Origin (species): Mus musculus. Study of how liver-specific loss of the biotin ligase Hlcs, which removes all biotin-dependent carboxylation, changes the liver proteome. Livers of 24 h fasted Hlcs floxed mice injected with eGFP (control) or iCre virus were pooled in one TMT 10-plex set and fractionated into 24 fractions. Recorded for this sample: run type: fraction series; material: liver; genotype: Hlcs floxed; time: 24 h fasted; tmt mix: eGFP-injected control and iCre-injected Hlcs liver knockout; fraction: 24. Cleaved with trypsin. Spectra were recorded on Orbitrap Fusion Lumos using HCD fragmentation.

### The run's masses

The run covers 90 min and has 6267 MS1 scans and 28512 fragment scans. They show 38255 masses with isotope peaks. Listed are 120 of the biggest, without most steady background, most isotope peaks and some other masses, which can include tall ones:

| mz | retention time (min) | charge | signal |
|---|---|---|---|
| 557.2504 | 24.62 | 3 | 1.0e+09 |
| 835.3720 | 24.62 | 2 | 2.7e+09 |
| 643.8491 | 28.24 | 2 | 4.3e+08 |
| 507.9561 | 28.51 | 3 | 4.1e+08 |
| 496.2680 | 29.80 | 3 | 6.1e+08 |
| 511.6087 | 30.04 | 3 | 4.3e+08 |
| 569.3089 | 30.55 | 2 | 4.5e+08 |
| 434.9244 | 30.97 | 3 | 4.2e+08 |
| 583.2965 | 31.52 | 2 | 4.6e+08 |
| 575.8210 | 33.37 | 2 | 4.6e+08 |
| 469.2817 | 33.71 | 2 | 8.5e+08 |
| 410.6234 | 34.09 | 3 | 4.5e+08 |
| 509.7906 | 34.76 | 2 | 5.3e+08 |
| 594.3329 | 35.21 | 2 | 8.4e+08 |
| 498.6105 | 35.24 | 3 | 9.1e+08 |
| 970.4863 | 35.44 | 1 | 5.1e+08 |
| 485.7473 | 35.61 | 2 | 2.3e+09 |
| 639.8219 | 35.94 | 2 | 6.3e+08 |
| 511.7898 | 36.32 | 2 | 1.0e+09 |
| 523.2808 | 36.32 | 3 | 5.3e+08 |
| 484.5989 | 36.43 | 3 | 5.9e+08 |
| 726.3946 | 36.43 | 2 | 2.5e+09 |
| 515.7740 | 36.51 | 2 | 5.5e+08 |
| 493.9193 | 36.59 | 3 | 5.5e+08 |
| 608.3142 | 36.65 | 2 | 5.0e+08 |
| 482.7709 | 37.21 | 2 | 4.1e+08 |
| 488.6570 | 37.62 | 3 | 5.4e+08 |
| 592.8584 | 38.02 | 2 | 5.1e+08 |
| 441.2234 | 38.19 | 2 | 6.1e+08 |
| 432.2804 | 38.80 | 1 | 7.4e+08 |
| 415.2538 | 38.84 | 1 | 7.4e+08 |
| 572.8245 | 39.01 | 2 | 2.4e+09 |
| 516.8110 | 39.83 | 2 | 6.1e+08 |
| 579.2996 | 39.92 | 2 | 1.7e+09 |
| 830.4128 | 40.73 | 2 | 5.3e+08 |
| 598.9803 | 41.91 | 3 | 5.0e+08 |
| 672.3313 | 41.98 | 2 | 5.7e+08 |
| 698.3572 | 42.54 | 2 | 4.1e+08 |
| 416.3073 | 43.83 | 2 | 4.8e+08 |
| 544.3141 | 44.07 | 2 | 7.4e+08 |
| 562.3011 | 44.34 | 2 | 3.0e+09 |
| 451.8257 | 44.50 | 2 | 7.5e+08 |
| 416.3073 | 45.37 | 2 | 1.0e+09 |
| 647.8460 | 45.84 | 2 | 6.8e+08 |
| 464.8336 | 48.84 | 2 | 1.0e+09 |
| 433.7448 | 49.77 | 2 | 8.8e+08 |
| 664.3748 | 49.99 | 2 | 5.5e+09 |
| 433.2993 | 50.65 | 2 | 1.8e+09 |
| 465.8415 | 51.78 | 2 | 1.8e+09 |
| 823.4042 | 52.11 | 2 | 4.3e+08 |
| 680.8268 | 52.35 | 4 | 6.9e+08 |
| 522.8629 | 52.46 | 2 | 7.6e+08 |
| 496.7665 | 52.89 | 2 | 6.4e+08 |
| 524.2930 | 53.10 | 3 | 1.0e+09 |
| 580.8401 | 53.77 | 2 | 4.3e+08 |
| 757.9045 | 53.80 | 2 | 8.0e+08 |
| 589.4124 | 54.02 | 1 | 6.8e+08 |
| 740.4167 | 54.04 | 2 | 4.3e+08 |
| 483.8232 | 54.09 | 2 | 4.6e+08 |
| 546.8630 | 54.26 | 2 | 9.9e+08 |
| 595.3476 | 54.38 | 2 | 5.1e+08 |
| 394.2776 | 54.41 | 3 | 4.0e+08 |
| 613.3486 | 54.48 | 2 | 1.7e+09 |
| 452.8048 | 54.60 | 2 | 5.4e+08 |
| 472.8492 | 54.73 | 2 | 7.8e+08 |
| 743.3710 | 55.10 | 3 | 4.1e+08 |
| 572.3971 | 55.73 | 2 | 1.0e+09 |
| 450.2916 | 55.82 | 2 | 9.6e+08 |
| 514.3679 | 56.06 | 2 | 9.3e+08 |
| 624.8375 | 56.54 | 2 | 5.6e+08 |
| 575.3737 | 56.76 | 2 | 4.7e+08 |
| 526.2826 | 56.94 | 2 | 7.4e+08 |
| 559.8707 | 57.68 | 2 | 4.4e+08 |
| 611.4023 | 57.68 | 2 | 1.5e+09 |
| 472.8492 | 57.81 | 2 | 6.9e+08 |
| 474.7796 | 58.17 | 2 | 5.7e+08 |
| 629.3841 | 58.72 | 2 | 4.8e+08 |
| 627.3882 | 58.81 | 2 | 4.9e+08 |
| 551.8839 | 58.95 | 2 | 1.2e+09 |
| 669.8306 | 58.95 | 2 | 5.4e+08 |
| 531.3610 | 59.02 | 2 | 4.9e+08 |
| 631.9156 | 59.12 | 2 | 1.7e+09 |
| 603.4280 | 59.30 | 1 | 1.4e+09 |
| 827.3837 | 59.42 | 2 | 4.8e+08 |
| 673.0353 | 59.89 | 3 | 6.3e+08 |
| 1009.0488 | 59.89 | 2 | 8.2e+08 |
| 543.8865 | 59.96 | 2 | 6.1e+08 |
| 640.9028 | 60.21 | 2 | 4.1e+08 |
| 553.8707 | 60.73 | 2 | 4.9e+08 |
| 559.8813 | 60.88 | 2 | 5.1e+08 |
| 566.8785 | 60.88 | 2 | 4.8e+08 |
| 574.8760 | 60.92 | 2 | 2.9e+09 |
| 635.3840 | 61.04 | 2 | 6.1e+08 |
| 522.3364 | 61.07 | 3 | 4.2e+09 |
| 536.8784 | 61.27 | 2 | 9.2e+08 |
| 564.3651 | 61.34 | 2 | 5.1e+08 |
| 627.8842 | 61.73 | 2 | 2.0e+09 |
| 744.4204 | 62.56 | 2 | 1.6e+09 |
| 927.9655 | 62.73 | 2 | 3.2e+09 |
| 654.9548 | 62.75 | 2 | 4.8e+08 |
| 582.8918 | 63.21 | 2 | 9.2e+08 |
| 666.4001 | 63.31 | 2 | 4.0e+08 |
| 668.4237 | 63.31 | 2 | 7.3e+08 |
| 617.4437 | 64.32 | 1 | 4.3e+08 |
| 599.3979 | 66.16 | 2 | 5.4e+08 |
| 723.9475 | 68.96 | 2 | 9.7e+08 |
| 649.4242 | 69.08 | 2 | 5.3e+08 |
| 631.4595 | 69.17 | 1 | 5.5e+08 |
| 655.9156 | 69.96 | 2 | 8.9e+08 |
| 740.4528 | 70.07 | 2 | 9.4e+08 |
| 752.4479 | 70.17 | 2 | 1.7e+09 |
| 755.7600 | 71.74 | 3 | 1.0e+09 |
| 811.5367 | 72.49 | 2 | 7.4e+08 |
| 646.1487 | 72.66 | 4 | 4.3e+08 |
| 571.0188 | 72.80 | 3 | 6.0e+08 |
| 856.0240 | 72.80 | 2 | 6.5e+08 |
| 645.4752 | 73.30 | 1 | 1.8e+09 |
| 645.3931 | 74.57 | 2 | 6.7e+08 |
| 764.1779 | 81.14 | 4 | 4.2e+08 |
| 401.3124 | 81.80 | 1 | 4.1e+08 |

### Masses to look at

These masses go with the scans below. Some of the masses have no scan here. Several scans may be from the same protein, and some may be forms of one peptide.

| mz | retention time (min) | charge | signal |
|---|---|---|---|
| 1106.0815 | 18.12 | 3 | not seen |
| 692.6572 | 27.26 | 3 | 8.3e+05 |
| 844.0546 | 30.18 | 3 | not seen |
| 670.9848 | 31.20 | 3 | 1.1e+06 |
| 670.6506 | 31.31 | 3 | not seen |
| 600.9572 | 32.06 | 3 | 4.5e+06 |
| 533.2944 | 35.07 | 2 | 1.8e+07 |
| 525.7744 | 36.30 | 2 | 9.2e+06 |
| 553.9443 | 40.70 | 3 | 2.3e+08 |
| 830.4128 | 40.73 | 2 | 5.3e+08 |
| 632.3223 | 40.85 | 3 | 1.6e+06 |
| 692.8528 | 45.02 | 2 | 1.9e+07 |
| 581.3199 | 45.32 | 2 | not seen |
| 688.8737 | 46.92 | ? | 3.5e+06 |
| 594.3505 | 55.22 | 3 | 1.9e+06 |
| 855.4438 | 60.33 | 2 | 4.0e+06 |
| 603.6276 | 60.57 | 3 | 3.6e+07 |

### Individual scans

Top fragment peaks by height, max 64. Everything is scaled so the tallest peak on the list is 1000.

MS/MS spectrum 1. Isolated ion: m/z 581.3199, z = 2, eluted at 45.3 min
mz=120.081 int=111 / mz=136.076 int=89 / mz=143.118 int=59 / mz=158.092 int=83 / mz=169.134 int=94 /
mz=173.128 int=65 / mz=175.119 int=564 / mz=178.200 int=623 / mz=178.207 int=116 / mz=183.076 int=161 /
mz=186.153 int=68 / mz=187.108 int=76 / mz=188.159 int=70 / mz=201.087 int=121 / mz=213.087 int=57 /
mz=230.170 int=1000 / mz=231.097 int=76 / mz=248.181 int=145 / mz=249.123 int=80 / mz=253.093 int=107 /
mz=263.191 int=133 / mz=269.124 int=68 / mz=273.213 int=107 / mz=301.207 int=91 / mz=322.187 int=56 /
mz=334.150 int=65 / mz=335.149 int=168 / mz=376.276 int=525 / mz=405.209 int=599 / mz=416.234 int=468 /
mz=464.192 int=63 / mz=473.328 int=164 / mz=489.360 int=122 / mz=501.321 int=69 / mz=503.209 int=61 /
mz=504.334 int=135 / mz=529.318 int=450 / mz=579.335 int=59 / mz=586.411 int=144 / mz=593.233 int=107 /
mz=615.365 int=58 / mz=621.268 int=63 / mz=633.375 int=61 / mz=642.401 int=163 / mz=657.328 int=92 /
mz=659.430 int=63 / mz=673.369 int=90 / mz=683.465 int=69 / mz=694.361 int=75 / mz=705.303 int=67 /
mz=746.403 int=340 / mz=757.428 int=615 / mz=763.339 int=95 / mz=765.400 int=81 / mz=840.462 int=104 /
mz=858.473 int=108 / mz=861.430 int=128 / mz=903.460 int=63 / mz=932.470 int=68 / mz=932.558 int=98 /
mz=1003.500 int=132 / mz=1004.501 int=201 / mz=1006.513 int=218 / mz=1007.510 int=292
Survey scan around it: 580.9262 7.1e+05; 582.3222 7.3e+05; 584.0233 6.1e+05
Putative peptide: (+229.16)-ADLIDTER
Certainty: 99%
Peak identities: {"y1-17": 158.092, "y1": 175.119, "cleaved tag": 230.170, "a1": 273.213, "b1": 301.207, "y3": 405.209, "b2": 416.234, "a3": 501.321, "y4-17": 503.209, "b3": 529.318, "b4": 642.401, "y6": 746.403, "b5": 757.428, "b6-18": 840.462, "b6": 858.473, "y7": 861.430}

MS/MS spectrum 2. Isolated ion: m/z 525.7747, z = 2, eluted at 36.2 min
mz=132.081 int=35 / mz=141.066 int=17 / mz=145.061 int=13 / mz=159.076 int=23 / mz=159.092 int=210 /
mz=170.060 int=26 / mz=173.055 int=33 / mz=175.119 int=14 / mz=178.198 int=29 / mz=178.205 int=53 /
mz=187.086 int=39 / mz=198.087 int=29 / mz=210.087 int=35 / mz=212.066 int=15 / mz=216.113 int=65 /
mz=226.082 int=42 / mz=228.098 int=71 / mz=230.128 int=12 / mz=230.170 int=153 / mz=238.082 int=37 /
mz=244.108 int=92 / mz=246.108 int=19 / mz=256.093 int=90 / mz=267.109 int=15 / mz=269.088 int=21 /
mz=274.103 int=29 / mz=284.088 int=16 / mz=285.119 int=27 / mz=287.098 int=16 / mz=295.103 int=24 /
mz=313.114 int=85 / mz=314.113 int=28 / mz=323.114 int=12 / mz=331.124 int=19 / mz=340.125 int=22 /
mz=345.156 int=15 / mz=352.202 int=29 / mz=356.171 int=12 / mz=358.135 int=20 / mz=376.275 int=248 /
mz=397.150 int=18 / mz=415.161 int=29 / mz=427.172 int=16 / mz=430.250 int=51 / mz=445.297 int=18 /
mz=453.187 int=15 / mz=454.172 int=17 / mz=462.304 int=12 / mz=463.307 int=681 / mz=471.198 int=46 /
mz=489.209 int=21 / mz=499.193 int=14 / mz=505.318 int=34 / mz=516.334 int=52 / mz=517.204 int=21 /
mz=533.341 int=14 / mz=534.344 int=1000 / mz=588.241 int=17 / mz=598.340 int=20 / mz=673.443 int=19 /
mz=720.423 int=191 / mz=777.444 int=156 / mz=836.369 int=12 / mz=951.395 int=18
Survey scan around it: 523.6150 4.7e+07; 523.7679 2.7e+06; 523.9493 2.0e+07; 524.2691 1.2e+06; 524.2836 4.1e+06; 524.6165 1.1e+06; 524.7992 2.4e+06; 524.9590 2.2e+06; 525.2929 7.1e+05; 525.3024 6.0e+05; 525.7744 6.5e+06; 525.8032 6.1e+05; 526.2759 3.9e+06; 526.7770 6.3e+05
Putative peptide: DGTGWASK(+229.16)
Certainty: 99%
Peak identities: {"internal-GT-18": 141.066, "a2": 145.061, "internal-GT": 159.076, "W immonium": 159.092, "b2": 173.055, "internal-GW-28": 216.113, "cleaved tag": 230.170, "internal-GW": 244.108, "a3": 246.108, "b3-18": 256.093, "b3": 274.103, "b4-18": 313.114, "b4": 331.124, "internal-TGW": 345.156, "y4-17^2": 352.202, "y1": 376.275, "y2-18": 445.297, "y2": 463.307, "a5": 489.209, "b5-18": 499.193, "y3-18": 516.334, "b5": 517.204, "y3": 534.344, "b6": 588.241, "y4": 720.423, "y5": 777.444}

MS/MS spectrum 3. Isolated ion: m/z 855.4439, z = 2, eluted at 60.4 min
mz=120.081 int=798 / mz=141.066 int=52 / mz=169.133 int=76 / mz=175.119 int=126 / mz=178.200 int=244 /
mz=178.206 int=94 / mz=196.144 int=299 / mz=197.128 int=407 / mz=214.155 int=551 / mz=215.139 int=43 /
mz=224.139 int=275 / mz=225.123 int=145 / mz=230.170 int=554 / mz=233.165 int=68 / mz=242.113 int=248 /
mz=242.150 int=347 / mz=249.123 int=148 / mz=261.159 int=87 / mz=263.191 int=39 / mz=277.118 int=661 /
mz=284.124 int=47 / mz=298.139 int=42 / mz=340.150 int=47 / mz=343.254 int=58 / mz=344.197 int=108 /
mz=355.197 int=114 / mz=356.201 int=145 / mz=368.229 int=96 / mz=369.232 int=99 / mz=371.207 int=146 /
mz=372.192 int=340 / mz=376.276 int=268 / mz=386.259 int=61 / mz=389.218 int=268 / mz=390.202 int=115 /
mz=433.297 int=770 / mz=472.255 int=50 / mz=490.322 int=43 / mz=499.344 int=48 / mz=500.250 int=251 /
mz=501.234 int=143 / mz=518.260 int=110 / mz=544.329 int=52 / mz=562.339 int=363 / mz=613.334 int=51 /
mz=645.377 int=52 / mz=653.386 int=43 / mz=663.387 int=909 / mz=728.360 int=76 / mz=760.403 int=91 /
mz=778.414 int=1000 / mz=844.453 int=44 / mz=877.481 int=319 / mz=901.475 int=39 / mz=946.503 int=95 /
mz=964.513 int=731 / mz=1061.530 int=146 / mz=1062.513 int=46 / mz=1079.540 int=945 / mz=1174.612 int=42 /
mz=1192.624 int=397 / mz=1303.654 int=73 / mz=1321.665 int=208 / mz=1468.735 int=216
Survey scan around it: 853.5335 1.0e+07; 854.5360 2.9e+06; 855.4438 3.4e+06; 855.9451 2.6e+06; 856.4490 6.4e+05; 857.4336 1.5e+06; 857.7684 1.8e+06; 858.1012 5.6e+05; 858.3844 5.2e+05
Putative peptide: QLFEIDSVDTEGK(+229.16)
Certainty: 99%
Peak identities: {"F immonium": 120.081, "a2": 214.155, "b2-18": 224.139, "b2-17": 225.123, "cleaved tag": 230.170, "internal-LF-28": 233.165, "b2": 242.150, "internal-FE-28": 249.123, "internal-LF": 261.159, "internal-FE": 277.118, "b3-18": 371.207, "b3-17": 372.192, "y1": 376.276, "b3": 389.218, "internal-LFE": 390.202, "y2": 433.297, "b4-18": 500.250, "b4-17": 501.234, "b4": 518.260, "y3-18": 544.329, "y3": 562.339, "b5-18": 613.334, "y4-18": 645.377, "y4": 663.387, "b6-18": 728.360, "y5-18": 760.403, "y5": 778.414, "y6": 877.481, "y7-18": 946.503, "y7": 964.513, "y8-18": 1061.530, "y8-17": 1062.513, "y8": 1079.540, "y9-18": 1174.612, "y9": 1192.624, "y10-18": 1303.654, "y10": 1321.665, "y11": 1468.735}

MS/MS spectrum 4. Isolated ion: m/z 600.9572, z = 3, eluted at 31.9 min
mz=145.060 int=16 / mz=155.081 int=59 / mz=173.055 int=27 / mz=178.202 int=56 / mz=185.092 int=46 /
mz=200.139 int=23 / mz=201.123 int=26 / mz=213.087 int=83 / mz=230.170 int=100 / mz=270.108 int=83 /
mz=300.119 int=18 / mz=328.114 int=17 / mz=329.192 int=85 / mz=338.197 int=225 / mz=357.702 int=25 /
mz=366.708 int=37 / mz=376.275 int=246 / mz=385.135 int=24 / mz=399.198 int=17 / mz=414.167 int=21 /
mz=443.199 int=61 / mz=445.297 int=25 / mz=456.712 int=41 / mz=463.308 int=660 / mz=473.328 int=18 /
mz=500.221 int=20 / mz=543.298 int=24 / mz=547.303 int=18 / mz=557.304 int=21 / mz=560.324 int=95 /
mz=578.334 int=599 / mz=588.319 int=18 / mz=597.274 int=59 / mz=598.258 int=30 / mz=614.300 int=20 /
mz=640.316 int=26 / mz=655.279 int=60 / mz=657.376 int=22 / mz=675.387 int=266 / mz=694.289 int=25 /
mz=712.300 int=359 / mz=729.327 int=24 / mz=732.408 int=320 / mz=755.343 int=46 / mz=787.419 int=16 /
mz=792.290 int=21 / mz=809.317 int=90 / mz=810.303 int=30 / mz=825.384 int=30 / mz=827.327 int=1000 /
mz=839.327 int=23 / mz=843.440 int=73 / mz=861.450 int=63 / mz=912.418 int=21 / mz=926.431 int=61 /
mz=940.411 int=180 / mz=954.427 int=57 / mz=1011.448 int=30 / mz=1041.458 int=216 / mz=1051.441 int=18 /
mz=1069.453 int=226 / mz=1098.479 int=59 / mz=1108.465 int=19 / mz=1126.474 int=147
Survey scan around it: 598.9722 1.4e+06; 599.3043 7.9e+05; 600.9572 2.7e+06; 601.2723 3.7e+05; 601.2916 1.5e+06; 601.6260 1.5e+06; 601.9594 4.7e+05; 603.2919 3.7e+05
Putative peptide: DGGGRGPDDLEGPDSK(+229.16)
Certainty: 99%
Peak identities: {"a2": 145.060, "internal-GP": 155.081, "b2": 173.055, "internal-PD-28": 185.092, "internal-PD": 213.087, "cleaved tag": 230.170, "internal-GPD": 270.108, "internal-PDS": 300.119, "internal-PDD": 328.114, "y4-18^2": 329.192, "y4^2": 338.197, "y5-18^2": 357.702, "y5^2": 366.708, "y1": 376.275, "internal-GPDD": 385.135, "b9^2": 414.167, "b5": 443.199, "y2-18": 445.297, "y2": 463.308, "b6": 500.221, "y3-18": 560.324, "y3": 578.334, "b7": 597.274, "y4-18": 657.376, "y4": 675.387, "b8-18": 694.289, "b8": 712.300, "y5": 732.408, "b9-18": 809.317, "b9-17": 810.303, "b9": 827.327, "y6-18": 843.440, "y6": 861.450, "a10": 912.418, "b10": 940.411, "a11": 1041.458, "b11-18": 1051.441, "b11": 1069.453, "a12": 1098.479, "b12-18": 1108.465, "b12": 1126.474}

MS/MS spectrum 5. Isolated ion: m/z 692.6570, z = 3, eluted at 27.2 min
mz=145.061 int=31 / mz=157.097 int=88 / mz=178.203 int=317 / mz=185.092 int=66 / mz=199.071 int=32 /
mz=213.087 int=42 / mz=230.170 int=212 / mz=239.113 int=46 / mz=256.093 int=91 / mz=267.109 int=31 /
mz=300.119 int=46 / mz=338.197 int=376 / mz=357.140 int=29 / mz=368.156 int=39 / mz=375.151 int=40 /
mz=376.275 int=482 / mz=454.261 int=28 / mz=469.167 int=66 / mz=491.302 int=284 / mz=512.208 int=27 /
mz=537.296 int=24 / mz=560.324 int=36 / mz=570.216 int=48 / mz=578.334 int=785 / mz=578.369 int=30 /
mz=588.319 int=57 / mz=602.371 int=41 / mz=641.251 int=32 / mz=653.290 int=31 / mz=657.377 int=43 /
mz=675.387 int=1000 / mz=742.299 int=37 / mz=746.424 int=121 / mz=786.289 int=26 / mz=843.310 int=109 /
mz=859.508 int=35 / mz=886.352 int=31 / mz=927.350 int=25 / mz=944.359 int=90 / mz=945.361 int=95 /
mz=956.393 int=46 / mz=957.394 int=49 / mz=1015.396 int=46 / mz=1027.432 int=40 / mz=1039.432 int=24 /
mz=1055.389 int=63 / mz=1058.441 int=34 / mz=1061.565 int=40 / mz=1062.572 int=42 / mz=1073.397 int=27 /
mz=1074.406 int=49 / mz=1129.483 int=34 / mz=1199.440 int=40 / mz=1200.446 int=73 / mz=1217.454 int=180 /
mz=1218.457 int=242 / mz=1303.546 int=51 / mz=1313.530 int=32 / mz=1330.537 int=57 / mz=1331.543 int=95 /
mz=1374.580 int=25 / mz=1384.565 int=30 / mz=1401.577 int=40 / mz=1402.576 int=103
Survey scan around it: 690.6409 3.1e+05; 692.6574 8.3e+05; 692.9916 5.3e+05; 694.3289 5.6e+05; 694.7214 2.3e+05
Putative peptide: GSETGSETHESDLAPSDK(+229.16)
Certainty: 99%
Peak identities: {"b2": 145.061, "internal-PS-28": 157.097, "internal-PS": 185.092, "cleaved tag": 230.170, "internal-TH": 239.113, "b3-18": 256.093, "internal-HE": 267.109, "internal-PSD": 300.119, "y4^2": 338.197, "b4-18": 357.140, "internal-ETH": 368.156, "b4": 375.151, "y1": 376.275, "internal-HESD": 469.167, "y2": 491.302, "y3-18": 560.324, "y3": 578.334, "y4-18": 657.377, "y4": 675.387, "y5": 746.424, "y6": 859.508, "b9": 886.352, "b10": 1015.396, "y8": 1061.565, "y8 iso1": 1062.572, "b12-18": 1199.440, "b12": 1217.454, "b12 iso1": 1218.457, "b13": 1330.537, "b14": 1401.577}

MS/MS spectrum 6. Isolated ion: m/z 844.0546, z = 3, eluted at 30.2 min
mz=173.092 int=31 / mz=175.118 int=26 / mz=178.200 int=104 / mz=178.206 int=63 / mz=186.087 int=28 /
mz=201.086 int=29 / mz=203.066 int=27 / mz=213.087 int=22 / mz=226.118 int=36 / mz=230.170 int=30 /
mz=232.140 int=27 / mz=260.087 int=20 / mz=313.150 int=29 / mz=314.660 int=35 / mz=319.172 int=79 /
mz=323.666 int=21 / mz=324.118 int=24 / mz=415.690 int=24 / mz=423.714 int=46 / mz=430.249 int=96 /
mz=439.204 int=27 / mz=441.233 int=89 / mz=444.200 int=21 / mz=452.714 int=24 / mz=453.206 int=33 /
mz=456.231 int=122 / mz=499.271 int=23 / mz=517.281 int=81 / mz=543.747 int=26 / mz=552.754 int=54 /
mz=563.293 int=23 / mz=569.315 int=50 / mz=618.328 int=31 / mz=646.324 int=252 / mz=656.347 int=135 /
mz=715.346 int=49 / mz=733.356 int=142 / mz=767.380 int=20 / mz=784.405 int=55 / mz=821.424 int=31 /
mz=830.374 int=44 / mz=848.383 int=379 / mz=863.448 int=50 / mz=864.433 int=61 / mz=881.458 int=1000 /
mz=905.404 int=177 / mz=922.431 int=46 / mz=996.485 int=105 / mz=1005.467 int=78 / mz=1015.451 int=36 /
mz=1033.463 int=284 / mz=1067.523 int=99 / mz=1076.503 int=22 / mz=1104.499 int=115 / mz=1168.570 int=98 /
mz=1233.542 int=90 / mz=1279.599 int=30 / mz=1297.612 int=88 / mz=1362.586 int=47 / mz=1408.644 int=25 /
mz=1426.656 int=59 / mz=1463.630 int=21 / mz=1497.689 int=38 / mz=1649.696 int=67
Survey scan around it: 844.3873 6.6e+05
Putative peptide: (+229.16)-AESESDGQAEETADPQSLHSGR
Certainty: 99%
Peak identities: {"internal-TA": 173.092, "y1": 175.118, "internal-GQ": 186.087, "internal-AE": 201.086, "internal-SD": 203.066, "internal-DP": 213.087, "internal-PQ": 226.118, "cleaved tag": 230.170, "y2": 232.140, "internal-SDG": 260.087, "internal-PQS": 313.150, "y3": 319.172, "b2": 430.249, "y4-17": 439.204, "y8^2": 441.233, "y4": 456.231, "b3-18": 499.271, "b3": 517.281, "internal-PQSLH": 563.293, "y5": 569.315, "a4": 618.328, "b4": 646.324, "y6": 656.347, "b5-18": 715.346, "b5": 733.356, "y7-17": 767.380, "y7": 784.405, "b6-18": 830.374, "b6": 848.383, "y8-18": 863.448, "y8-17": 864.433, "y8": 881.458, "b7": 905.404, "y9": 996.485, "a8": 1005.467, "b8-18": 1015.451, "b8": 1033.463, "y10": 1067.523, "a9": 1076.503, "b9": 1104.499, "y11": 1168.570, "b10": 1233.542, "y12-18": 1279.599, "y12": 1297.612, "b11": 1362.586, "y13-18": 1408.644, "y13": 1426.656, "b12": 1463.630, "y14": 1497.689, "b14": 1649.696}

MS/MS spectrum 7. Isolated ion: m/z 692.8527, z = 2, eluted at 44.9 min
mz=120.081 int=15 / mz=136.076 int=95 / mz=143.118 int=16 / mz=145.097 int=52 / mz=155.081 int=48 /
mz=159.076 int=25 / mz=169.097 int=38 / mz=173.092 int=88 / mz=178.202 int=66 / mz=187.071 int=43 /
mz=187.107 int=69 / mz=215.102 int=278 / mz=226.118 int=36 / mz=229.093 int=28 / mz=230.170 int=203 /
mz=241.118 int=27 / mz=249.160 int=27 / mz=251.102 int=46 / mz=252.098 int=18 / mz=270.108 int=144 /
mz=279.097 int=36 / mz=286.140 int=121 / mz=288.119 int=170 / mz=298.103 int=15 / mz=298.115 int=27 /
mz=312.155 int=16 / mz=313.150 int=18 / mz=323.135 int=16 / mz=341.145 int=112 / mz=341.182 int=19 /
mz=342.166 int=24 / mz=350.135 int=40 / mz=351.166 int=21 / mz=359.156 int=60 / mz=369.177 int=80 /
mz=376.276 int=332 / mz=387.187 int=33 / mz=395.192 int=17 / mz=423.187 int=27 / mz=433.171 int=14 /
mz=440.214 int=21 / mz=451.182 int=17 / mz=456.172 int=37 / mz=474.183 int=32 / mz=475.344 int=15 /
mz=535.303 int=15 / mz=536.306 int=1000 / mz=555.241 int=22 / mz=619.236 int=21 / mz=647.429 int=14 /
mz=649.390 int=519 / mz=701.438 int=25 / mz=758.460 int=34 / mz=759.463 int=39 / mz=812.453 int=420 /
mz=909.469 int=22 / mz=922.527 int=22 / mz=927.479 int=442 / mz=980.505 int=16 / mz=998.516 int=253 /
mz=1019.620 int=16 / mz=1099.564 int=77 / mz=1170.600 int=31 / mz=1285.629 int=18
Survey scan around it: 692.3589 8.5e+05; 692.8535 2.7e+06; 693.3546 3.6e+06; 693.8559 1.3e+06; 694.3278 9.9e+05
Putative peptide: VDATADYIC(+57.02)K(+229.16)
Certainty: 99%
Peak identities: {"Y immonium": 136.076, "internal-AT-28": 145.097, "internal-AT-18": 155.081, "internal-DA-28": 159.076, "internal-AT": 173.092, "internal-DA": 187.071, "a2": 187.107, "b2": 215.102, "cleaved tag": 230.170, "internal-DY-28": 251.102, "internal-DAT-18": 270.108, "internal-DY": 279.097, "b3": 286.140, "internal-DAT": 288.119, "internal-ADY": 350.135, "internal-DATA": 359.156, "b4-18": 369.177, "y1": 376.276, "b4": 387.187, "b5-18": 440.214, "internal-TADY": 451.182, "y2": 536.306, "b6-18": 555.241, "y3": 649.390, "y4": 812.453, "y5-18": 909.469, "y5": 927.479, "y6-18": 980.505, "y6": 998.516, "y7": 1099.564, "y8": 1170.600, "y9": 1285.629}

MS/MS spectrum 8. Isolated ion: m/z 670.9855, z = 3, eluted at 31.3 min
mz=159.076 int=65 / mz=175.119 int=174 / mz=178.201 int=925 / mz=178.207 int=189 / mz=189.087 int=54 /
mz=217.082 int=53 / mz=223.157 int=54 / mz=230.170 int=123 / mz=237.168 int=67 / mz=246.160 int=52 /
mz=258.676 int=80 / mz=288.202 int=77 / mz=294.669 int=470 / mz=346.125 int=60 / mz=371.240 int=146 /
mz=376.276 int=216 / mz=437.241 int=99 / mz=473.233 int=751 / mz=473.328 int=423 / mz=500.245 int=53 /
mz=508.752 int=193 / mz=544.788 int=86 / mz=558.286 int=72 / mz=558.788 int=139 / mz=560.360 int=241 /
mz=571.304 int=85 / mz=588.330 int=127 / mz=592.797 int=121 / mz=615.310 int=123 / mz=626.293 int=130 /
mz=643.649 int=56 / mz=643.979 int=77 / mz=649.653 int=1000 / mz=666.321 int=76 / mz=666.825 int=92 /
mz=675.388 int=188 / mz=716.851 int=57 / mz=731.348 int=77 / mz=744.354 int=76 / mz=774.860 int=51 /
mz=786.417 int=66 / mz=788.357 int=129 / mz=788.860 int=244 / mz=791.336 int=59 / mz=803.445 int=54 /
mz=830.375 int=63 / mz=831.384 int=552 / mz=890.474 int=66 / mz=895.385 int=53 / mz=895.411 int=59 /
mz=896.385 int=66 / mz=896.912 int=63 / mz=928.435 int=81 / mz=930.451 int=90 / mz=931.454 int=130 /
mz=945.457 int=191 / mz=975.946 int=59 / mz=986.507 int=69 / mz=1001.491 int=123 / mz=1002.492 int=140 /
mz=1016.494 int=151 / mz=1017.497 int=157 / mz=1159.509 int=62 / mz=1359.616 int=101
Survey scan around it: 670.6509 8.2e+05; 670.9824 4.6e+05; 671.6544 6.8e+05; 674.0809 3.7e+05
Putative peptide: (+229.16)-RSDQGGDAVSEEDM(+15.99)LR as its M+1 isotope
Certainty: 99%
Peak identities: {"y1": 175.119, "cleaved tag": 230.170, "y2": 288.202, "b3^2": 294.669, "internal-SEE": 346.125, "y3-64": 371.240, "b7^2": 473.233, "b8^2": 508.752, "b9^2": 558.286, "b9^2 iso1": 558.788, "b3-17": 571.304, "b3": 588.330, "b10-18^2": 592.797, "y5-64": 615.310, "b11^2": 666.321, "b11^2 iso1": 666.825, "y6-64": 744.354, "b13^2": 788.357, "b13^2 iso1": 788.860, "y7-64": 831.384, "y7": 895.385, "y7 iso1": 896.385, "b7-17": 928.435, "y8-64": 930.451, "y8-64 iso1": 931.454, "b7": 945.457, "y9-64": 1001.491, "y9-64 iso1": 1002.492, "b8": 1016.494, "b8 iso1": 1017.497}

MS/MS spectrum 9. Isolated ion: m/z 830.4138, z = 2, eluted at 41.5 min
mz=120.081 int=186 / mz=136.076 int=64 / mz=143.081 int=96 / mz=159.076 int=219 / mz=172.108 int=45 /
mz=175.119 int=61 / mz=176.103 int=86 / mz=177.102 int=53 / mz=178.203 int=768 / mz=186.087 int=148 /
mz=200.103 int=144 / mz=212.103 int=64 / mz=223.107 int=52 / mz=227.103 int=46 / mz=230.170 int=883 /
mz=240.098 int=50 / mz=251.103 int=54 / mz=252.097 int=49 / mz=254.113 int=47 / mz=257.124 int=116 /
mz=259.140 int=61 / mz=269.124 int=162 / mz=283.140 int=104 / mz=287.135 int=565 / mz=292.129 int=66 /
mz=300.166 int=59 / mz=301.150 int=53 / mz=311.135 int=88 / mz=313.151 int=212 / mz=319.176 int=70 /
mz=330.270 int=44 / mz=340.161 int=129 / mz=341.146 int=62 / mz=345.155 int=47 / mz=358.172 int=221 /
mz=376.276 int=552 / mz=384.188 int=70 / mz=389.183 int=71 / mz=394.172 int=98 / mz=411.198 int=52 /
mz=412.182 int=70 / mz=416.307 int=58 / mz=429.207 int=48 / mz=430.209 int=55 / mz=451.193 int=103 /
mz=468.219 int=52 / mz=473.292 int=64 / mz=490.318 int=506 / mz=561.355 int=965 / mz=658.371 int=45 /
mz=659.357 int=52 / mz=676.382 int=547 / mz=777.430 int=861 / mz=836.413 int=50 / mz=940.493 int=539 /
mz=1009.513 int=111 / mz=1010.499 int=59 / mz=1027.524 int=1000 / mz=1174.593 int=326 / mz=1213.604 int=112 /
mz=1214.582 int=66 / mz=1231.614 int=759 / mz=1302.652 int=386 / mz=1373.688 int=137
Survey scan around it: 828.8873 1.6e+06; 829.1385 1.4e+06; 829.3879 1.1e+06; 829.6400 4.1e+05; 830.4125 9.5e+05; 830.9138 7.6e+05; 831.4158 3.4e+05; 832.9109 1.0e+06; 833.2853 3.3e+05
Putative peptide: TGQAAGFSYTDANK(+229.16)
Certainty: 99%
Peak identities: {"F immonium": 120.081, "Y immonium": 136.076, "internal-AA": 143.081, "b2": 159.076, "internal-QA-28": 172.108, "internal-GQ": 186.087, "internal-QA": 200.103, "internal-SY-28": 223.107, "cleaved tag": 230.170, "internal-SY": 251.103, "internal-GQA": 257.124, "a3": 259.140, "b3-18": 269.124, "b3": 287.135, "internal-GFS": 292.129, "b4-18": 340.161, "b4-17": 341.146, "b4": 358.172, "y1": 376.276, "b5-18": 411.198, "b5-17": 412.182, "b5": 429.207, "b6-18": 468.219, "y2-17": 473.292, "y2": 490.318, "y3": 561.355, "y4-18": 658.371, "y4-17": 659.357, "y4": 676.382, "y5": 777.430, "y6": 940.493, "y7-18": 1009.513, "y7-17": 1010.499, "y7": 1027.524, "y8": 1174.593, "y9-18": 1213.604, "y9-17": 1214.582, "y9": 1231.614, "y10": 1302.652, "y11": 1373.688}

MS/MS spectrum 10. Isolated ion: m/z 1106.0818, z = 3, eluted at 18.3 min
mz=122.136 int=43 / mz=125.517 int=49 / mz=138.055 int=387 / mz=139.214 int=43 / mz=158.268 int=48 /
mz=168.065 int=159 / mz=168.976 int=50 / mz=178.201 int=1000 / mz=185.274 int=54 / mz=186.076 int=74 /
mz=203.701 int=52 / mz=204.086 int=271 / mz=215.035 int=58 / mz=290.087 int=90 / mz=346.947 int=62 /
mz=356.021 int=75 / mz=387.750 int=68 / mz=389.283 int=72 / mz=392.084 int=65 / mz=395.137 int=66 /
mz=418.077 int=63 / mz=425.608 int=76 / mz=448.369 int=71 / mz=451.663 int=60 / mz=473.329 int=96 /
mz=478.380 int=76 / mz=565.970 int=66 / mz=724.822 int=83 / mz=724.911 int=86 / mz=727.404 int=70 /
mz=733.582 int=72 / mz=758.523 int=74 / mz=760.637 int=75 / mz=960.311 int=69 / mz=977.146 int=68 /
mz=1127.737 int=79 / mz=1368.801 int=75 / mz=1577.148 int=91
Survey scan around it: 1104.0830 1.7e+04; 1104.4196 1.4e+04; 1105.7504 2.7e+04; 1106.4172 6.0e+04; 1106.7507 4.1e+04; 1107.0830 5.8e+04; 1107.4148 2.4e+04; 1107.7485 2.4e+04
Putative peptide: none found

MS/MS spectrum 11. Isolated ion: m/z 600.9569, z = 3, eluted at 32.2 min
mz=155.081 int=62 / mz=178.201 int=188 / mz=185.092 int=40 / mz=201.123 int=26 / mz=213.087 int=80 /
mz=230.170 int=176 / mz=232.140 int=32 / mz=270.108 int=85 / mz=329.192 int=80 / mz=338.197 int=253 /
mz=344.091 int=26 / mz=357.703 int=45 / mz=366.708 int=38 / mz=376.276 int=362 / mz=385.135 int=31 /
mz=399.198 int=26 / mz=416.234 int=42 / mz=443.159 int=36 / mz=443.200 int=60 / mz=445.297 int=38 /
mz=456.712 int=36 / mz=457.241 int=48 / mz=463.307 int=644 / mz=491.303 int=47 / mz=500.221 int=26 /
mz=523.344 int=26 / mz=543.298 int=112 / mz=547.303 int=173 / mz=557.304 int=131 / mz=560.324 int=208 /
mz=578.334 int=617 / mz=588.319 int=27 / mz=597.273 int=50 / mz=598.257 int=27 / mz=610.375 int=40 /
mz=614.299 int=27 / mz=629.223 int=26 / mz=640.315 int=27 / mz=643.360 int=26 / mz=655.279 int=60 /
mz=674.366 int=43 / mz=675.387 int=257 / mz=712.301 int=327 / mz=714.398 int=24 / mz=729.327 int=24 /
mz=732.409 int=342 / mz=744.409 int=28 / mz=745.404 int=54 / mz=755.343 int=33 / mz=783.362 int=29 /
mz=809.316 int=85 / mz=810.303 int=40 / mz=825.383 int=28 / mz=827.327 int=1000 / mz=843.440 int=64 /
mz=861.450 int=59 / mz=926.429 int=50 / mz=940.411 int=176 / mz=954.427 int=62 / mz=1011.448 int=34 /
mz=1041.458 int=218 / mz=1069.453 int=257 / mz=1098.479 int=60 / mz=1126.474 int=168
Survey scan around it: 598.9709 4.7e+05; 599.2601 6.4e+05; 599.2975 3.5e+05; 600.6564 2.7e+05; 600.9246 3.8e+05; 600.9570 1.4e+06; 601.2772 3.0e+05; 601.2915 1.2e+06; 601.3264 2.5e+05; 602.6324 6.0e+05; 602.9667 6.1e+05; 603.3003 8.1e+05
The same precursor as scan 4 and at about the same time. Recurring here: that scan's y1, y2, y3, y4, y4^2, y5, y5^2 and y6.
Putative peptide: DGGGRGPDDLEGPDSK(+229.16)
Certainty: 99%
Peak identities: {"internal-GP": 155.081, "internal-PD-28": 185.092, "internal-PD": 213.087, "cleaved tag": 230.170, "internal-GPD": 270.108, "y4-18^2": 329.192, "y4^2": 338.197, "y5-18^2": 357.703, "y5^2": 366.708, "y1": 376.276, "internal-GPDD": 385.135, "b5": 443.200, "y2-18": 445.297, "y2": 463.307, "b6": 500.221, "y3-18": 560.324, "y3": 578.334, "b7": 597.273, "y4": 675.387, "b8": 712.301, "y5-18": 714.398, "y5": 732.409, "b9-18": 809.316, "b9-17": 810.303, "b9": 827.327, "y6-18": 843.440, "y6": 861.450, "b10": 940.411, "a11": 1041.458, "b11": 1069.453, "a12": 1098.479, "b12": 1126.474}

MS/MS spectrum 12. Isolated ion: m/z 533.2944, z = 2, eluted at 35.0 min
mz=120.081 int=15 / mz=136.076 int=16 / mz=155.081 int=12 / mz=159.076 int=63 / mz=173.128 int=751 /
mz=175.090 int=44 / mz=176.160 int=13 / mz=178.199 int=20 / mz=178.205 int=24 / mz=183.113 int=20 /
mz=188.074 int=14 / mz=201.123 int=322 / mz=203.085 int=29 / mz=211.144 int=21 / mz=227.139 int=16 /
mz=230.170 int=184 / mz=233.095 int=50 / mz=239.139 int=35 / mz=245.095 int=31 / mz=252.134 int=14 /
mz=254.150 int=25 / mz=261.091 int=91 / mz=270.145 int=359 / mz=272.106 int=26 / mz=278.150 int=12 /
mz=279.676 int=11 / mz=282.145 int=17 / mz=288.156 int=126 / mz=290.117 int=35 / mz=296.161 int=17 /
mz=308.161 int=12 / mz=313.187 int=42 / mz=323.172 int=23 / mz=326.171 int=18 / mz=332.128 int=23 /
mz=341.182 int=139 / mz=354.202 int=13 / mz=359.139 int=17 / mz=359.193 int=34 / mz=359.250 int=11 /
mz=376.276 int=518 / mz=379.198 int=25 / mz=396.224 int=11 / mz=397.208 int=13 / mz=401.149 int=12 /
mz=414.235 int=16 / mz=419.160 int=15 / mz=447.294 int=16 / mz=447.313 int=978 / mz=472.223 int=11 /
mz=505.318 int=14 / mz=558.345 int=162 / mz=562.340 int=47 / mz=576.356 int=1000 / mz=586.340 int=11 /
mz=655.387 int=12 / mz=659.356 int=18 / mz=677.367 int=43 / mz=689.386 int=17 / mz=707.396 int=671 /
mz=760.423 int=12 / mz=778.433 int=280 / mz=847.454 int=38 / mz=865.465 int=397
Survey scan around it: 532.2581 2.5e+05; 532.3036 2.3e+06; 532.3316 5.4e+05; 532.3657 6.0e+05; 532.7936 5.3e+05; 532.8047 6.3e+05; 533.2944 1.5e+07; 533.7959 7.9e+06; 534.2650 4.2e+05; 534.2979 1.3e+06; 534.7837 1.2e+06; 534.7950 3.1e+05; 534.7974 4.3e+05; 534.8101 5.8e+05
Putative peptide: SLSAMEAK(+229.16)
Certainty: 99%
Peak identities: {"internal-SA": 159.076, "a2": 173.128, "internal-AM-28": 175.090, "b2-18": 183.113, "b2": 201.123, "internal-AM": 203.085, "cleaved tag": 230.170, "internal-ME-28": 233.095, "internal-ME": 261.091, "b3-18": 270.145, "internal-SAM-18": 272.106, "b3": 288.156, "internal-SAM": 290.117, "internal-AME": 332.128, "b4-18": 341.182, "y4^2": 354.202, "b4": 359.193, "y1-17": 359.250, "y1": 376.276, "internal-SAME": 419.160, "y2": 447.313, "b5-18": 472.223, "y3-18": 558.345, "y3": 576.356, "y4-18": 689.386, "y4": 707.396, "y5-18": 760.423, "y5": 778.433, "y6-18": 847.454, "y6": 865.465}

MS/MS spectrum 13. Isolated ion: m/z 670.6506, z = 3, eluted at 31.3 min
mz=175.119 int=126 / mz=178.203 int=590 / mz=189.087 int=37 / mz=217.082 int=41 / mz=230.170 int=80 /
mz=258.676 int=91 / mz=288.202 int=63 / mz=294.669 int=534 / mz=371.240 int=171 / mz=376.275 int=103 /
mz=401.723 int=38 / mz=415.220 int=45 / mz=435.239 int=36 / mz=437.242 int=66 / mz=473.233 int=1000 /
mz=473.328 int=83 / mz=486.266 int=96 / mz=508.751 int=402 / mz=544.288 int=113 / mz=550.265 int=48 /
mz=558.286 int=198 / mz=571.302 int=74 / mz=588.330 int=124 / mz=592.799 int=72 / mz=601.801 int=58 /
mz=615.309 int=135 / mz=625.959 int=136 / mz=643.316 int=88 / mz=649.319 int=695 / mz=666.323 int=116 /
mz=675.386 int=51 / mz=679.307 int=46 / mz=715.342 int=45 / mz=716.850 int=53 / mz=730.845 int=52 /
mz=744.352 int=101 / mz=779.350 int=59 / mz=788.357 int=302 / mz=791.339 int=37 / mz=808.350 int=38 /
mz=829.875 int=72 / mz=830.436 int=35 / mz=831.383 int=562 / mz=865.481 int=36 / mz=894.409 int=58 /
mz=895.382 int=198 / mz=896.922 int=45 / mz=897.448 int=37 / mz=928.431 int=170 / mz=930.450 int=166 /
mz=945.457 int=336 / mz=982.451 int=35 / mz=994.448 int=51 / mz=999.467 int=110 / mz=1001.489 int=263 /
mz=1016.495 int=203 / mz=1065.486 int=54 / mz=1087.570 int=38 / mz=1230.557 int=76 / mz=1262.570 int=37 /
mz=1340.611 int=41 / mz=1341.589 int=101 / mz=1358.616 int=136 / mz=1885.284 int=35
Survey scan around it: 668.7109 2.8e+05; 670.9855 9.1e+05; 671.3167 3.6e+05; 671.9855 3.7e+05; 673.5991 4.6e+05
Putative peptide: (+229.16)-RSDQGGDAVSEEDM(+15.99)LR
Certainty: 99%
Peak identities: {"y1": 175.119, "internal-SE-28": 189.087, "internal-SE": 217.082, "cleaved tag": 230.170, "y2": 288.202, "b3^2": 294.669, "y3-64": 371.240, "y3": 435.239, "b7^2": 473.233, "y4-64": 486.266, "b8^2": 508.751, "y4": 550.265, "b9^2": 558.286, "b3-17": 571.302, "b3": 588.330, "b10-18^2": 592.799, "b10^2": 601.801, "y5-64": 615.309, "prec-64^3": 649.319, "b11^2": 666.323, "y5": 679.307, "b12^2": 730.845, "y6-64": 744.352, "b13-18^2": 779.350, "b13^2": 788.357, "y6": 808.350, "b6": 830.436, "y7-64": 831.383, "y7": 895.382, "b7-17": 928.431, "y8-64": 930.450, "b7": 945.457, "y8": 994.448, "b8-17": 999.467, "y9-64": 1001.489, "b8": 1016.495, "y9": 1065.486, "y12-64": 1230.557, "y13-64": 1358.616}

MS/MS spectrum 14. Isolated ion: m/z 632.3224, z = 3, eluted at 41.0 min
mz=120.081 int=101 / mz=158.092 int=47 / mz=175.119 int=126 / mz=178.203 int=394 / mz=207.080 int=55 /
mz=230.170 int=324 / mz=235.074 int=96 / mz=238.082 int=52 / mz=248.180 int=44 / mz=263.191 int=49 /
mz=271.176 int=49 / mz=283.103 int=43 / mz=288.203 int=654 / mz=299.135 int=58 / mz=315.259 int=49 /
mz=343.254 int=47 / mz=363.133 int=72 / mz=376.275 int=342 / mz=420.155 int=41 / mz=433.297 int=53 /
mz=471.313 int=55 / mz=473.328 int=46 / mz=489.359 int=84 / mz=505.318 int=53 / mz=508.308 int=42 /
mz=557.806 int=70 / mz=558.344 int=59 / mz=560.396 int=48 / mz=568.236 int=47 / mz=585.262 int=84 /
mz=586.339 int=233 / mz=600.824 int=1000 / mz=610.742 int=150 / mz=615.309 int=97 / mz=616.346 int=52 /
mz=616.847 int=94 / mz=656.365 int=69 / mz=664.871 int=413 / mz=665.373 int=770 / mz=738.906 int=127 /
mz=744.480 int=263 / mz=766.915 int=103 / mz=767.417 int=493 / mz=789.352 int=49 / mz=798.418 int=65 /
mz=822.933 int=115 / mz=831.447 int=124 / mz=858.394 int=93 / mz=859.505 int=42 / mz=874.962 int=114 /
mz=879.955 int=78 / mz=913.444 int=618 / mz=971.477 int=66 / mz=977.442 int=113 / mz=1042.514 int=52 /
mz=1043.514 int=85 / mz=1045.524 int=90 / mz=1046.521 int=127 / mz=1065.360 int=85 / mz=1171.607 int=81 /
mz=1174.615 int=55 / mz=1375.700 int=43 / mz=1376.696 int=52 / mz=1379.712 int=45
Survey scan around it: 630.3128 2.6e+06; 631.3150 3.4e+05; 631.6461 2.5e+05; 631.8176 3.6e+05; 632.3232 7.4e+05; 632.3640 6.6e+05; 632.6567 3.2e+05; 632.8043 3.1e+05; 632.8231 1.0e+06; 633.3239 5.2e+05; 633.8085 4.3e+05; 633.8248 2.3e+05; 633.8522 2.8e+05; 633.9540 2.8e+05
Putative peptide: M(+15.99)SQGFPSERDPSALK(+229.16)
Certainty: 99%
Peak identities: {"F immonium": 120.081, "a2": 207.080, "cleaved tag": 230.170, "b2": 235.074, "b3-64": 299.135, "b3": 363.133, "y1": 376.275, "b4": 420.155, "y2": 489.359, "y7^2": 508.308, "y3": 560.396, "y9^2": 616.346, "y10^2": 664.871, "y5": 744.480, "y12^2": 766.915, "y6": 859.505}

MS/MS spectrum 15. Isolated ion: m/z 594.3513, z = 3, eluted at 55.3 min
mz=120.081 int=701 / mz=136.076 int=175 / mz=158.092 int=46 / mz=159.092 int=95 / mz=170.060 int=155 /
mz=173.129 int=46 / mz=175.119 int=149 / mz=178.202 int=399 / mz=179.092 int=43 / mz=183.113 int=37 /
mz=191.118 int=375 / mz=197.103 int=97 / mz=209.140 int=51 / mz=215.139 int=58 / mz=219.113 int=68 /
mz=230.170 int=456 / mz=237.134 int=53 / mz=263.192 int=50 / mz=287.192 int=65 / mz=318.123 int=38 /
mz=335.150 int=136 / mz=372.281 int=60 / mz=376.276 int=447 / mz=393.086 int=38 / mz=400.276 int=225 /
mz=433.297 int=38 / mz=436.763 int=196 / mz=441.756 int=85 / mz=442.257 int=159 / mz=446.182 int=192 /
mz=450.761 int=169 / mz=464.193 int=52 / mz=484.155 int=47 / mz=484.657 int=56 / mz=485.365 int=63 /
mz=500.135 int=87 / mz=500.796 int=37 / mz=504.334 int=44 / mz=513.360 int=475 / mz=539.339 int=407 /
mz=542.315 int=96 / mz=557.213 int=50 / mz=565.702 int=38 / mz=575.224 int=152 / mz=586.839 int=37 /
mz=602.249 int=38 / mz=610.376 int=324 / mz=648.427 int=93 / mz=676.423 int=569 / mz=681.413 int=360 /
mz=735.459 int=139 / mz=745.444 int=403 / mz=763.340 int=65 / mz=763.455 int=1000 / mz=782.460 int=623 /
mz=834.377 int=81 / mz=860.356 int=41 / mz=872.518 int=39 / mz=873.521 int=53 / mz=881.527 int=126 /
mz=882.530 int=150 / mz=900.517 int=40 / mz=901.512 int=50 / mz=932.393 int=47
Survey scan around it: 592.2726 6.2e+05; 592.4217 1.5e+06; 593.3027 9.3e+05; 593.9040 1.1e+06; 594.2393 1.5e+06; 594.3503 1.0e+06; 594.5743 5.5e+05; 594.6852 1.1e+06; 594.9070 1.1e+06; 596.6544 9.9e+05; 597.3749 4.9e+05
Putative peptide: (+229.16)-GLIYSHVTAAYK(+229.16)
Certainty: 99%
Peak identities: {"Y immonium": 136.076, "internal-HV-28": 209.140, "cleaved tag": 230.170, "internal-HV": 237.134, "b1": 287.192, "a2": 372.281, "y1": 376.276, "b2": 400.276, "b6-18^2": 441.756, "b6^2": 450.761, "a3": 485.365, "y7-18^2": 500.796, "b3": 513.360, "y2": 539.339, "y3": 610.376, "a4": 648.427, "b4": 676.423, "y4": 681.413, "a5": 735.459, "b5-18": 745.444, "b5": 763.455, "y5": 782.460, "a6": 872.518, "y6": 881.527, "b6": 900.517}

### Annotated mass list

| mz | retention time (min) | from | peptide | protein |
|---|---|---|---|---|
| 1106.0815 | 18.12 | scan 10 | no label | - |
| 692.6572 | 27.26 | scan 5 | GSETGSETHESDLAPSDK(+229.16) | Prrc2a |
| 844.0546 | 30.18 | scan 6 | (+229.16)-AESESDGQAEETADPQSLHSGR | Eif4g3 |
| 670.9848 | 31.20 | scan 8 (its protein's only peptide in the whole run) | (+229.16)-RSDQGGDAVSEEDM(+15.99)LR as its M+1 isotope | Atxn3 (rests on one peptide) |
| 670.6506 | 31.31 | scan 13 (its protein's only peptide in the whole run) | (+229.16)-RSDQGGDAVSEEDM(+15.99)LR | Atxn3 (rests on one peptide) |
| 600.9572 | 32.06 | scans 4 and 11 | DGGGRGPDDLEGPDSK(+229.16) | Prrc2a |
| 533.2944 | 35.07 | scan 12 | SLSAMEAK(+229.16) | Aars1 |
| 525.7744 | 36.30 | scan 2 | DGTGWASK(+229.16) | Prrc2a (or a close relative) |
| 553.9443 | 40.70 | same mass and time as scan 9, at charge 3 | TGQAAGFSYTDANK(+229.16) | Cycs |
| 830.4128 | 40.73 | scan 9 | TGQAAGFSYTDANK(+229.16) | Cycs |
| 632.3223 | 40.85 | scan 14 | M(+15.99)SQGFPSERDPSALK(+229.16) | Eif4g3 |
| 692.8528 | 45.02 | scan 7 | VDATADYIC(+57.02)K(+229.16) | Acly |
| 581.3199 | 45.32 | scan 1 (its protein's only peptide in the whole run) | (+229.16)-ADLIDTER | Msr1 (rests on one peptide) |
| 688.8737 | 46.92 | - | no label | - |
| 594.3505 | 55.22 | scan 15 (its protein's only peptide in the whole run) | (+229.16)-GLIYSHVTAAYK(+229.16) | Cygb (rests on one peptide) |
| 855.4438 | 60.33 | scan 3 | QLFEIDSVDTEGK(+229.16) | Bag5 |
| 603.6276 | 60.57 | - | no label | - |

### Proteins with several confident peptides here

- Scans 2, 4, 5 and 11: 3 peptides of Protein PRRC2A (Prrc2a, Q7TSC1). These scans cover residues 82-89, 209-224 and 1103-1120 of its 2158 residues. 1 of the peptides could also come from a close relative.
- Scans 6 and 14: 2 peptides of Eukaryotic translation initiation factor 4 gamma 3 (Eif4g3, Q80XI3). These scans cover residues 468-489 and 543-557 of its 1579 residues.